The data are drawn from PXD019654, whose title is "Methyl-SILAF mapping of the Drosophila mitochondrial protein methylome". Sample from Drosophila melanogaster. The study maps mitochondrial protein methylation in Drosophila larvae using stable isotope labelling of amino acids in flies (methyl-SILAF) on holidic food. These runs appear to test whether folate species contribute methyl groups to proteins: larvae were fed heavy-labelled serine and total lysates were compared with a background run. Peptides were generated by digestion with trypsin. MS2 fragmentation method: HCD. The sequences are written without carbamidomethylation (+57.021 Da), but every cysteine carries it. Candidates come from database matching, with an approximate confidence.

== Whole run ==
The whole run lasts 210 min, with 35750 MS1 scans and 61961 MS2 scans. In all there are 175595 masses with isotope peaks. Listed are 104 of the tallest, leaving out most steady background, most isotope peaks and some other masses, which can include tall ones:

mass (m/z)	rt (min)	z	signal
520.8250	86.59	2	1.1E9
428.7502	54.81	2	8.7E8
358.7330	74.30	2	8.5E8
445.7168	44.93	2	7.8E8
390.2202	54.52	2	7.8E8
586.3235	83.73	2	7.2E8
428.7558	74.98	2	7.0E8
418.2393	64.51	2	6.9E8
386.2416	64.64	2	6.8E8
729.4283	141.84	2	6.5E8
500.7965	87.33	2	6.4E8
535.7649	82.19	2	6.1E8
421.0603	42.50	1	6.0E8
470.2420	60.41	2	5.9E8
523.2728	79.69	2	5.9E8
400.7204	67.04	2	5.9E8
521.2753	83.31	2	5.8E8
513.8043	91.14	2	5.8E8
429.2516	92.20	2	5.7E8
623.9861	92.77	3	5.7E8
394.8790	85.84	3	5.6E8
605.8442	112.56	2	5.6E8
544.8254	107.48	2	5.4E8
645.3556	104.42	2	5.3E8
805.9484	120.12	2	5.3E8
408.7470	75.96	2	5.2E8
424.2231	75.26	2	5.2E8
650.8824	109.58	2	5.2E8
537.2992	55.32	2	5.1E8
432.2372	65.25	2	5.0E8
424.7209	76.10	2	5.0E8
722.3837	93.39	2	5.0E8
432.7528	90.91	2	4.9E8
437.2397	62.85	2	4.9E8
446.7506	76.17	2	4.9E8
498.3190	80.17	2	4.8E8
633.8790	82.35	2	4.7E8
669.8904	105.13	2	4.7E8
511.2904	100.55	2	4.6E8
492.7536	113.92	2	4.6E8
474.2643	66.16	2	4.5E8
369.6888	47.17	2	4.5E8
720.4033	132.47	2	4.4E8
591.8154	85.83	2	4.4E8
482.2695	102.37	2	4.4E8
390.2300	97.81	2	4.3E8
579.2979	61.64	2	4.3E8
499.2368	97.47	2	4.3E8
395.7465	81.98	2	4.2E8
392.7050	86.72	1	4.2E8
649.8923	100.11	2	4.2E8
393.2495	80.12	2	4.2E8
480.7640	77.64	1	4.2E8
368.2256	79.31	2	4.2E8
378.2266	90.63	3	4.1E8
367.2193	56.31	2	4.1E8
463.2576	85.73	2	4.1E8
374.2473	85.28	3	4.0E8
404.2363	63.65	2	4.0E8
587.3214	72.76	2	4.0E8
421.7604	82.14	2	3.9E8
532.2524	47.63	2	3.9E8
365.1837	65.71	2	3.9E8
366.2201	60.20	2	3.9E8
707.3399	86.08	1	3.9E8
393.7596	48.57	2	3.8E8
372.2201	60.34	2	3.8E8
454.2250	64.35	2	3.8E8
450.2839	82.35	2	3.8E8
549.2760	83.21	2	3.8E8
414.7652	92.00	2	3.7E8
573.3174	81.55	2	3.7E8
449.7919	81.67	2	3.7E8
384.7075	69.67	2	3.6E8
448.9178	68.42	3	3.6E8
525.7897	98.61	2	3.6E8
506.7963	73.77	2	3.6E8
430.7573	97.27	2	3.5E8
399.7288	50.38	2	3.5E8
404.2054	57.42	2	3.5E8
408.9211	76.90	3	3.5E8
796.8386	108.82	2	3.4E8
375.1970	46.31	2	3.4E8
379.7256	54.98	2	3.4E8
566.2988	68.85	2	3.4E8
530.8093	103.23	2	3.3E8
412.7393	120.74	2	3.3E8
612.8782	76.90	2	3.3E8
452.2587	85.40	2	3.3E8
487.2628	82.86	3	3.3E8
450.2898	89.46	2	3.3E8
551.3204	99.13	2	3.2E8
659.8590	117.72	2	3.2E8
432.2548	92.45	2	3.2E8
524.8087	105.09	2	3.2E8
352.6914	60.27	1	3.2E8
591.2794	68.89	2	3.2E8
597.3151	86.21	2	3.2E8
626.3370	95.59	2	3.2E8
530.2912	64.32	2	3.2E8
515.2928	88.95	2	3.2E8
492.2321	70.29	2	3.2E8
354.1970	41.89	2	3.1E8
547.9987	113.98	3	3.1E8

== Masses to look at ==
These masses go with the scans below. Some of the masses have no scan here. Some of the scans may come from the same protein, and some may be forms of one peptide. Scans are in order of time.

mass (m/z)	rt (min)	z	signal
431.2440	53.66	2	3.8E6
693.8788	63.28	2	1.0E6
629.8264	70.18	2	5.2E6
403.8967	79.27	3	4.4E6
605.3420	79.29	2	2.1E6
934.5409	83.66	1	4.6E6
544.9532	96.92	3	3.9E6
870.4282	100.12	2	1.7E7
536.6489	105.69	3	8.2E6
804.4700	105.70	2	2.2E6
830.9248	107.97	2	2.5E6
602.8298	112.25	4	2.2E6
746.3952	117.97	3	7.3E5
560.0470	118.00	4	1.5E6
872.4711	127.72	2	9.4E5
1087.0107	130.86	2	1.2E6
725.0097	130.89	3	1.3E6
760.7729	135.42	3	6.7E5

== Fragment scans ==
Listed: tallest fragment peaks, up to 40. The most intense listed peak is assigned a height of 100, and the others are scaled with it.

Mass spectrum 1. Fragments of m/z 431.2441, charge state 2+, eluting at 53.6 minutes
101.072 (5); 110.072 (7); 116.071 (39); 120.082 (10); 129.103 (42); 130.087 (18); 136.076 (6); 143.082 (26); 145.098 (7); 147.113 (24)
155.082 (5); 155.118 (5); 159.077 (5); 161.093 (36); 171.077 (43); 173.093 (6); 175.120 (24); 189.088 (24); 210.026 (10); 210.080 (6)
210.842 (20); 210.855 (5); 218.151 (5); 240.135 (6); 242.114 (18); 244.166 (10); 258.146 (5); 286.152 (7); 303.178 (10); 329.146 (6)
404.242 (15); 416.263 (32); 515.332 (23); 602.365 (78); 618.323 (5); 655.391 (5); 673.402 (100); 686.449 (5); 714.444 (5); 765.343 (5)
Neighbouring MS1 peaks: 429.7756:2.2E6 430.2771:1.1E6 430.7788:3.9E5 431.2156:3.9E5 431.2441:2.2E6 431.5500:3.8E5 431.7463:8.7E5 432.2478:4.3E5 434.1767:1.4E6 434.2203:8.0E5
Peak labels: 175.120 = y1 +R, 303.178 = y2 +Q, 416.263 = y3 +L, 515.332 = y4 +V, 602.365 = y5 +S, 673.402 = y6 +A, 189.088 = b2 +ST, 286.152 = y2-17, 655.391 = y6-18, 171.077 = b2-18, 242.114 = b3-18, 329.146 = b4-18, 161.093 = a2, 145.098 = internal TA-28, 155.082 = internal TA-18, 159.077 = internal AS, 173.093 = internal TA, 240.135 = internal ASV-18, 258.146 = internal ASV, 101.072 = imm. Q
Peptide: STASVLQR
How sure: near certain
Source protein: von Willebrand factor A domain-containing protein 8 (c12.2, Q9W347)

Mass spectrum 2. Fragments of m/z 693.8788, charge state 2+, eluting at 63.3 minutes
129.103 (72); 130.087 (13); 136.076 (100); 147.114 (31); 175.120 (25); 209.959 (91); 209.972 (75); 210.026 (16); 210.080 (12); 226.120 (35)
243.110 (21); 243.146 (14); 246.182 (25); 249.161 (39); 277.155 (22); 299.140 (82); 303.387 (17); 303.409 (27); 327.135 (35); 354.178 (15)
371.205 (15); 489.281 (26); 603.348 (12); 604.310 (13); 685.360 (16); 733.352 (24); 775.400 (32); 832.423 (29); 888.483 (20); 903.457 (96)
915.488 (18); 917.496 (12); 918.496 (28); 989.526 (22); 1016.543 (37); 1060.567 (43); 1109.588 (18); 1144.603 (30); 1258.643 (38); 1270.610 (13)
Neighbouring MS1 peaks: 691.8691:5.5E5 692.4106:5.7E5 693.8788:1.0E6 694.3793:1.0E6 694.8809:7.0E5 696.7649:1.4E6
Peak labels: 175.120 = y1 +R, 489.281 = y4 +NSL, 604.310 = y5 +D, 733.352 = y6 +E, 832.423 = y7 +V, 903.457 = y8 +A, 1016.543 = y9 +I, 1144.603 = y10 +Q, 1258.643 = y11 +N, 243.146 = b2 +KN, 371.205 = b3 +Q, 226.120 = b2-17, 354.178 = b3-17, 685.360 = precursor-17^2
Peptide: KNQIAVEDNSLR
How sure: very likely
Source protein: von Willebrand factor A domain-containing protein 8 (c12.2, Q9W347)
Looks chimeric with: YYATLGDNKDVK (2+, m/z 693.85): 147.114 = y1, 246.182 = y2, 327.135 = b2, 603.348 = y5, 775.400 = y7, 888.483 = y8, 989.526 = y9, 1060.567 = y10

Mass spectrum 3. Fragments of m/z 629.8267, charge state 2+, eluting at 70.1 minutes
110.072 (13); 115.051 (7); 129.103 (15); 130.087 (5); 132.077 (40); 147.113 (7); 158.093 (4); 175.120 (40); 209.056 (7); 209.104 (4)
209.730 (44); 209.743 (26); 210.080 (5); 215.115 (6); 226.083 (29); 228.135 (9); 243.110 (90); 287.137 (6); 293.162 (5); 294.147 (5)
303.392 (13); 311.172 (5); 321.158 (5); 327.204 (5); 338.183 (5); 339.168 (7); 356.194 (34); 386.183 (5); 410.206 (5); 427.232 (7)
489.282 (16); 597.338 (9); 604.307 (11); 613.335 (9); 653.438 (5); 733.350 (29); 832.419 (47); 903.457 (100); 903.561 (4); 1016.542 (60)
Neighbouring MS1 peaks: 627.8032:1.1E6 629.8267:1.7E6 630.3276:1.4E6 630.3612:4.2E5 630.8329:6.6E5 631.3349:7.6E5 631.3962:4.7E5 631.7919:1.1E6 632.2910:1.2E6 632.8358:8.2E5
Relative to scan 2, this peptide measures about 128.10 Da lighter. The peaks in common include that scan's y1, y4, y5, y6, y7, y8 and y9.
Peak labels: 175.120 = y1 +R, 489.282 = y4 +NSL, 604.307 = y5 +D, 733.350 = y6 +E, 832.419 = y7 +V, 903.457 = y8 +A, 1016.542 = y9 +I, 243.110 = b2 +NQ, 356.194 = b3 +I, 427.232 = b4 +A, 158.093 = y1-17, 294.147 = y5-17^2, 226.083 = b2-17, 338.183 = b3-18, 339.168 = b3-17, 410.206 = b4-17, 215.115 = a2
Peptide: NQIAVEDNSLR
How sure: near certain
Source protein: von Willebrand factor A domain-containing protein 8 (c12.2, Q9W347)

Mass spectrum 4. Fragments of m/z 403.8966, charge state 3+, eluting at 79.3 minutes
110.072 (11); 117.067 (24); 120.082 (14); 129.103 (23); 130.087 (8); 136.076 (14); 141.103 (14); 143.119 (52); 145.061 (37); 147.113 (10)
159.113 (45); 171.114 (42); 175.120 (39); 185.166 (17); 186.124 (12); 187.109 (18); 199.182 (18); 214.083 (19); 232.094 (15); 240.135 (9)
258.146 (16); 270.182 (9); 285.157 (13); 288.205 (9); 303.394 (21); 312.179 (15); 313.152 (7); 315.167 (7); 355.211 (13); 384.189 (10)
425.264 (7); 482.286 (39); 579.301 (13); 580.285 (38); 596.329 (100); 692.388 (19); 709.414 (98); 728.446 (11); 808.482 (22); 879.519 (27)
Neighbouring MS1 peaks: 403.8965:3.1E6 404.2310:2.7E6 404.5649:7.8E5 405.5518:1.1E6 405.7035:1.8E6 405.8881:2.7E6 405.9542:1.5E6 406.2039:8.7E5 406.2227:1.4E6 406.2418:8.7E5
Peak labels: 175.120 = y1 +R, 312.179 = y2 +H, 425.264 = y3 +L, 482.286 = y4 +G, 596.329 = y5 +N, 709.414 = y6 +L, 355.211 = y6^2, 808.482 = y7 +V, 879.519 = y8 +A, 145.061 = b2 +SG, 232.094 = b3 +S, 579.301 = y5-17, 692.388 = y6-17, 214.083 = b3-18, 313.152 = b4-18, 384.189 = b5-18, 117.067 = a2, 143.119 = internal VA-28, 159.113 = internal SV-28, 171.114 = internal VA, 187.109 = internal SV, 240.135 = internal SVA-18, 258.146 = internal SVA, 270.182 = internal VAV, 285.157 = internal LNG, 315.167 = internal GSVA, 110.072 = imm. H
Peptide: SGSVAVLNGLHR
How sure: near certain
Source protein: von Willebrand factor A domain-containing protein 8 (c12.2, Q9W347)

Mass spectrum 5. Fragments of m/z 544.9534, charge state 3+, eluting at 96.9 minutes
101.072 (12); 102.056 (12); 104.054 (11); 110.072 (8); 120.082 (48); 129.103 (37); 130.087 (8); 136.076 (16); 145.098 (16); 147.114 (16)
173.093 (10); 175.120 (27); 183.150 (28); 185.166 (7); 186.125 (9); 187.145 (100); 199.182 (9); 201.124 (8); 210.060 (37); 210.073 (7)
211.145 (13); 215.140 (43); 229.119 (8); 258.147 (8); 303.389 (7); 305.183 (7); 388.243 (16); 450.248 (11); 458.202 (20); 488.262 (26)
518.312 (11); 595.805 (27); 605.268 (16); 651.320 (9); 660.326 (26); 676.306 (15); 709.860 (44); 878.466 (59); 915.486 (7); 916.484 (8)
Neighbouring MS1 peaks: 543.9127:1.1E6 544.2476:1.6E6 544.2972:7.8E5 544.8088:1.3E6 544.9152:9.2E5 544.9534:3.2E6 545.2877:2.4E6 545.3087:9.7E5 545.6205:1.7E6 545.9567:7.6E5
Peak labels: 175.120 = y1 +R, 388.243 = y3 +GR, 595.805 = y11^2, 660.326 = y12^2 +E, 709.860 = y13^2 +V, 215.140 = b2 +TL, 450.248 = y8-18^2, 651.320 = y12-18^2, 187.145 = a2, 102.056 = imm. E, 104.054 = imm. M
Peptide: TLVESGEMVLADGRR
How sure: very likely
Source protein: von Willebrand factor A domain-containing protein 8 (c12.2, Q9W347)

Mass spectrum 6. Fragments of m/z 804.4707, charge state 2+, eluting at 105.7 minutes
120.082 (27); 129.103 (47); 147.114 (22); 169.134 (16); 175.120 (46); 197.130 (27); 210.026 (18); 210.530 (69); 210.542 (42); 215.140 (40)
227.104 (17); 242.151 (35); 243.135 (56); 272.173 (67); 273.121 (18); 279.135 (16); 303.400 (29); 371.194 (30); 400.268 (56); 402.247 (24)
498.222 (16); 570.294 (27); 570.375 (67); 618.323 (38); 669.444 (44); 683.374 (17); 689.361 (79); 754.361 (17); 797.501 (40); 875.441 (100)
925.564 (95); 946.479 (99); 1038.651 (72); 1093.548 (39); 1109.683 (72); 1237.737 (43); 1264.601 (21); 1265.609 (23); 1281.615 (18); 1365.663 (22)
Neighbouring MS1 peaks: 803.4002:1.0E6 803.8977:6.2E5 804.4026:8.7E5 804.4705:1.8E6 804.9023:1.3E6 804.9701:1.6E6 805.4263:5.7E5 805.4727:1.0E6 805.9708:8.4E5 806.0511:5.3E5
Peak labels: 175.120 = y1 +R, 272.173 = y2 +P, 400.268 = y3 +K, 570.375 = y5 +GI, 669.444 = y6 +V, 797.501 = y7 +Q, 925.564 = y8 +Q, 1038.651 = y9 +I, 1109.683 = y10 +A, 1237.737 = y11 +Q, 242.151 = b3 +GAL, 371.194 = b4 +E, 570.294 = b6 +QA, 683.374 = b7 +I, 215.140 = internal LE-28, 243.135 = internal LE
Peptide: GALEQAIQQVGIKPR
How sure: near certain
Source protein: von Willebrand factor A domain-containing protein 8 (c12.2, Q9W347)

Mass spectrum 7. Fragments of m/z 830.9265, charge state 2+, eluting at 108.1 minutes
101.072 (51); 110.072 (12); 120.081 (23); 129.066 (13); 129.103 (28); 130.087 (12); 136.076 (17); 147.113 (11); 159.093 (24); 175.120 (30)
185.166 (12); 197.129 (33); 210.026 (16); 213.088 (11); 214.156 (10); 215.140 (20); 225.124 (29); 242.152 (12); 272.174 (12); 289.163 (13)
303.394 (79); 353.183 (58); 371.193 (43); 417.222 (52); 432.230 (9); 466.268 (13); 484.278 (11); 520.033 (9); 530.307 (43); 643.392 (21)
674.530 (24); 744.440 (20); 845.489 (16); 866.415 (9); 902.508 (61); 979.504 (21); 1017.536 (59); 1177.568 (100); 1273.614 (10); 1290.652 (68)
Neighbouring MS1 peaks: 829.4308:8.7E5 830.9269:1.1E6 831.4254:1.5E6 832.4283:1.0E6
Peak labels: 175.120 = y1 +R, 289.163 = y2 +N, 417.222 = y4 +GA, 530.307 = y5 +L, 643.392 = y6 +L, 744.440 = y7 +T, 845.489 = y8 +T, 902.508 = y9 +G, 1017.536 = y10 +D, 1177.568 = y11 +C, 1290.652 = y12 +L, 371.193 = b3 +ELQ, 484.278 = b4 +L, 1273.614 = y12-17, 225.124 = b2-18, 353.183 = b3-18, 466.268 = b4-18, 215.140 = a2, 129.066 = internal GA, 214.156 = internal LQ-28, 242.152 = internal LQ, 101.072 = imm. Q
Peptide: ELQLCDGTTLLGANR
How sure: near certain
Source protein: von Willebrand factor A domain-containing protein 8 (c12.2, Q9W347)

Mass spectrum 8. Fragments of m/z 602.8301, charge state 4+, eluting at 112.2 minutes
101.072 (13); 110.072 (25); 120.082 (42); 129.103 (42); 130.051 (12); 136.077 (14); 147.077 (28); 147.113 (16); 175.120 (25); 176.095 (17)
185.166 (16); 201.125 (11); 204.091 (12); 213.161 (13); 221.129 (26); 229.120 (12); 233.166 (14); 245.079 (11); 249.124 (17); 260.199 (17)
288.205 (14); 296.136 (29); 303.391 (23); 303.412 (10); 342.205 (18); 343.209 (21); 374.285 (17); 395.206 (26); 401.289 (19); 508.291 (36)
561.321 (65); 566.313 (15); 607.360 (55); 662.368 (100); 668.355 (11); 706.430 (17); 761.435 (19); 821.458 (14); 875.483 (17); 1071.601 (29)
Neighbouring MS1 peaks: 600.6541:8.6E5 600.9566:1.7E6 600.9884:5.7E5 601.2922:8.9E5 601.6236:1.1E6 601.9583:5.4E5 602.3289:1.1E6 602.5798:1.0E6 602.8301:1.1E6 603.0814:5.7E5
Peak labels: 175.120 = y1 +R, 288.205 = y2 +L, 401.289 = y3 +I, 561.321 = y4 +C, 662.368 = y5 +T, 761.435 = y6 +V, 875.483 = y7 +N, 1071.601 = y9 +PV, 296.136 = b3 +TGH, 395.206 = b4 +V, 508.291 = b5 +L, 607.360 = b6 +V, 706.430 = b7 +V, 821.458 = b8 +D, 668.355 = b13^2, 185.166 = internal VL-28, 201.125 = internal VT, 213.161 = internal VL, 245.079 = internal DE, 110.072 = imm. H
Peptide: TGHVLVVDEADKAPVNVTCILR picked at isotope +2
How sure: near certain
Source protein: von Willebrand factor A domain-containing protein 8 (c12.2, Q9W347)

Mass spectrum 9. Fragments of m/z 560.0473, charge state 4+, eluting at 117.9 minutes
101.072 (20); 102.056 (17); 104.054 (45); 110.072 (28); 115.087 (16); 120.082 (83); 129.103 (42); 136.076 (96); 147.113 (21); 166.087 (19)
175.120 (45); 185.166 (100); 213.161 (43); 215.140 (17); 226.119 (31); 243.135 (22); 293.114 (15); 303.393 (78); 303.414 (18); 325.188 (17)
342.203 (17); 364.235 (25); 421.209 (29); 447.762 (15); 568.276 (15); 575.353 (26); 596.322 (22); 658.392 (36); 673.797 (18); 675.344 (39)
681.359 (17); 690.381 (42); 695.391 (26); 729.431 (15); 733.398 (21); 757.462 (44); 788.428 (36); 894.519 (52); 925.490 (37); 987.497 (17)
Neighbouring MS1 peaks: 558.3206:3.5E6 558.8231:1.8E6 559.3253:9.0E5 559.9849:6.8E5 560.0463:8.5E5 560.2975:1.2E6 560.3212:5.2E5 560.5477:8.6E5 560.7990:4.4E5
Peak labels: 175.120 = y1 +R, 658.392 = y5, 757.462 = y6 +V, 894.519 = y7 +H, 447.762 = y7^2, 695.391 = b6, 987.497 = b8 +YE, 681.359 = y11-18^2, 596.322 = internal PHTLF, 101.072 = imm. Q, 102.056 = imm. E, 104.054 = imm. M, 110.072 = imm. H, 120.082 = imm. F, 136.076 = imm. Y
Peptide: VPHTLFYEMPQHVQLLER
How sure: very likely
Source protein: von Willebrand factor A domain-containing protein 8 (c12.2, Q9W347)

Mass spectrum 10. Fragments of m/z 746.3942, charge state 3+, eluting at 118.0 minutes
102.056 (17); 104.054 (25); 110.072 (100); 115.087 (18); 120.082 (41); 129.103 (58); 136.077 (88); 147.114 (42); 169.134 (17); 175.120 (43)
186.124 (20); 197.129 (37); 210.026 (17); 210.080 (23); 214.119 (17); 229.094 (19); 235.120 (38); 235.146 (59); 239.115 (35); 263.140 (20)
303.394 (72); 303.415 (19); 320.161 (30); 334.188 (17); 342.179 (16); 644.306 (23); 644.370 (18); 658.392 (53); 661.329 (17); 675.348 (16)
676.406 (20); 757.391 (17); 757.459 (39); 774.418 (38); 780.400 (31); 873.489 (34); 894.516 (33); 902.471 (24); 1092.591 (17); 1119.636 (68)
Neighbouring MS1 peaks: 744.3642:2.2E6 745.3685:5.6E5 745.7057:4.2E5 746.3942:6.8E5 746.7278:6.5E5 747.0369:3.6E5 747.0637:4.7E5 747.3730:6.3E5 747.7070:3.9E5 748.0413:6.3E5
The same neutral mass as scan 9, in a different charge state and at about the same time. Recurring here: that scan's y1, y5, y6 and y7.
Peak labels: 175.120 = y1 +R, 658.392 = y5, 757.459 = y6 +V, 894.516 = y7 +H, 1119.636 = y9 +PQ, 197.129 = b2 +VP, 334.188 = b3 +H, 169.134 = a2, 235.120 = internal PH, 239.115 = internal HT, 102.056 = imm. E, 104.054 = imm. M, 110.072 = imm. H, 120.082 = imm. F, 136.077 = imm. Y
Peptide: VPHTLFYEMPQHVQLLER
How sure: very likely
Source protein: von Willebrand factor A domain-containing protein 8 (c12.2, Q9W347)

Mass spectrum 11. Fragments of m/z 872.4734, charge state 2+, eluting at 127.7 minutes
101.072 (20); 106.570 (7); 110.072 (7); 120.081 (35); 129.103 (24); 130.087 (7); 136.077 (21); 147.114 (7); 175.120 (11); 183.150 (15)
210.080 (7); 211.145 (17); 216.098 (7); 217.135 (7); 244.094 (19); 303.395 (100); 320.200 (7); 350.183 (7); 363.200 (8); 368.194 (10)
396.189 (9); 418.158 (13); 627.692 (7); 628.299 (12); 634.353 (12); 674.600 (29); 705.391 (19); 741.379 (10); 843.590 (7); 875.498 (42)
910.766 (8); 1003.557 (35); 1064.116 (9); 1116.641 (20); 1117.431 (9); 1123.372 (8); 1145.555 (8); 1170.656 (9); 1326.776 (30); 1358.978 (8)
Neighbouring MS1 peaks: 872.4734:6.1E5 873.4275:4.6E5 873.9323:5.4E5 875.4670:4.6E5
Peak labels: 175.120 = y1 +R, 363.200 = y3 +ST, 634.353 = y6 +GTL, 705.391 = y7 +A, 875.498 = y9 +GL, 1003.557 = y10 +Q, 1116.641 = y11 +L, 1326.776 = y13 +PL, 418.158 = b4, 628.299 = b6 +PL, 741.379 = b7 +L, 101.072 = imm. Q
Peptide: SSQDPLLQGLAGTLSTR
How sure: near certain
Source protein: von Willebrand factor A domain-containing protein 8 (c12.2, Q9W347)

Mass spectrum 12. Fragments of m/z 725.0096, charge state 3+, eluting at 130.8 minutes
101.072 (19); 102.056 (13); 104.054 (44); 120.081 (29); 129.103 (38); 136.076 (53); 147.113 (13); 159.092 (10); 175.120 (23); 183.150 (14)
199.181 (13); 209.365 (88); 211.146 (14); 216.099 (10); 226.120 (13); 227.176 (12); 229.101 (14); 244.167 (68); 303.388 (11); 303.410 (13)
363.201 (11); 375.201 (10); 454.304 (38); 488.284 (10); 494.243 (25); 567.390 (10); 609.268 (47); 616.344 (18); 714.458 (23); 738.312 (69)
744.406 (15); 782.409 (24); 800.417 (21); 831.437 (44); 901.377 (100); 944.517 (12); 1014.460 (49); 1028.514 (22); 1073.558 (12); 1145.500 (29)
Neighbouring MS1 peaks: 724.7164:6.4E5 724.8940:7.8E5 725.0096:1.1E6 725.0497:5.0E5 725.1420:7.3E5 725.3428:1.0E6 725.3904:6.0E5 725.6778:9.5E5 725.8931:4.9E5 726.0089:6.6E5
Peak labels: 175.120 = y1 +R, 363.201 = y3 +TS, 494.243 = y4 +M, 609.268 = y5 +D, 738.312 = y6 +E, 901.377 = y7 +Y, 1014.460 = y8 +L, 1145.500 = y9 +M, 227.176 = b2 +LL, 800.417 = b7, 1028.514 = b9 +PM, 782.409 = b7-18, 199.181 = a2, 229.101 = internal PM, 101.072 = imm. Q, 102.056 = imm. E, 104.054 = imm. M, 136.076 = imm. Y
Peptide: LLQQTSEPMMLYEDMTSR
How sure: near certain
Source protein: von Willebrand factor A domain-containing protein 8 (c12.2, Q9W347)

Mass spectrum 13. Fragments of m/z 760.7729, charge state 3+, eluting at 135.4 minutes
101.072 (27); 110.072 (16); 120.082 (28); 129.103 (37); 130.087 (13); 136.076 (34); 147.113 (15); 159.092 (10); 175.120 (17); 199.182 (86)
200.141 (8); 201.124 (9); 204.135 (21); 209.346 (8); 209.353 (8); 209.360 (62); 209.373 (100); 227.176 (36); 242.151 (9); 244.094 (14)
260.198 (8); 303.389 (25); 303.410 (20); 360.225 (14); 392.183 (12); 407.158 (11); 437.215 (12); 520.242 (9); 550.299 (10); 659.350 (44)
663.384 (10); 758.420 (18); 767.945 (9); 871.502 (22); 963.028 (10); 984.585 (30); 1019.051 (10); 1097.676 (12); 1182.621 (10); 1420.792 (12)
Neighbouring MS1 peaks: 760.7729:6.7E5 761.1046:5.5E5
Peak labels: 147.113 = y1 +K, 204.135 = y2 +G, 360.225 = y4 +GV, 659.350 = y7 +GNQ, 758.420 = y8 +V, 871.502 = y9 +L, 984.585 = y10 +L, 1097.676 = y11 +L, 1420.792 = y14 +GEH, 963.028 = y18^2, 227.176 = b2 +LL, 1182.621 = b10, 129.103 = y1-18, 130.087 = y1-17, 199.182 = a2, 242.151 = internal LQ, 244.094 = internal QD, 392.183 = internal DYL, 407.158 = internal QDY, 437.215 = internal IGEH, 520.242 = internal LQDY, 101.072 = imm. Q, 110.072 = imm. H, 136.076 = imm. Y
Peptide: LLQDYLIGEHLLLVGNQGVGK picked at isotope +1
How sure: near certain
Source protein: von Willebrand factor A domain-containing protein 8 (c12.2, Q9W347)

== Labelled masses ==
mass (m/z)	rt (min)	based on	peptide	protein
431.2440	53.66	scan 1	STASVLQR	c12.2
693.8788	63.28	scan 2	KNQIAVEDNSLR	c12.2
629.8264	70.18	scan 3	NQIAVEDNSLR	c12.2
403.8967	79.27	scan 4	SGSVAVLNGLHR	c12.2
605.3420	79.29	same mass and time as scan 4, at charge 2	SGSVAVLNGLHR	c12.2
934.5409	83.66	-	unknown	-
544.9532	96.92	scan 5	TLVESGEMVLADGRR	c12.2
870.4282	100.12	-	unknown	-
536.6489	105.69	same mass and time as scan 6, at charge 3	GALEQAIQQVGIKPR	c12.2
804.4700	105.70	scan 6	GALEQAIQQVGIKPR	c12.2
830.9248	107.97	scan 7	ELQLCDGTTLLGANR	c12.2
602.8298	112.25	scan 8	TGHVLVVDEADKAPVNVTCILR picked at isotope +2	c12.2
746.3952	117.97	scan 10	VPHTLFYEMPQHVQLLER	c12.2
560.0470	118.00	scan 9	VPHTLFYEMPQHVQLLER	c12.2
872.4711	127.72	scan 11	SSQDPLLQGLAGTLSTR	c12.2
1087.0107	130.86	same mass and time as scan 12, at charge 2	LLQQTSEPMMLYEDMTSR	c12.2
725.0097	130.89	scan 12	LLQQTSEPMMLYEDMTSR	c12.2
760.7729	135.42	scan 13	LLQDYLIGEHLLLVGNQGVGK picked at isotope +1	c12.2

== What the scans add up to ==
- Scans 1, 2, 3, 4, 5, 6, 7, 8, 9, 10, 11, 12 and 13: 12 peptides of von Willebrand factor A domain-containing protein 8 (c12.2, Q9W347). These scans cover residues 439-456, 483-494, 498-505, 511-525, 619-635, 674-688, 696-707, 726-764 and 817-853 of its 1386 residues.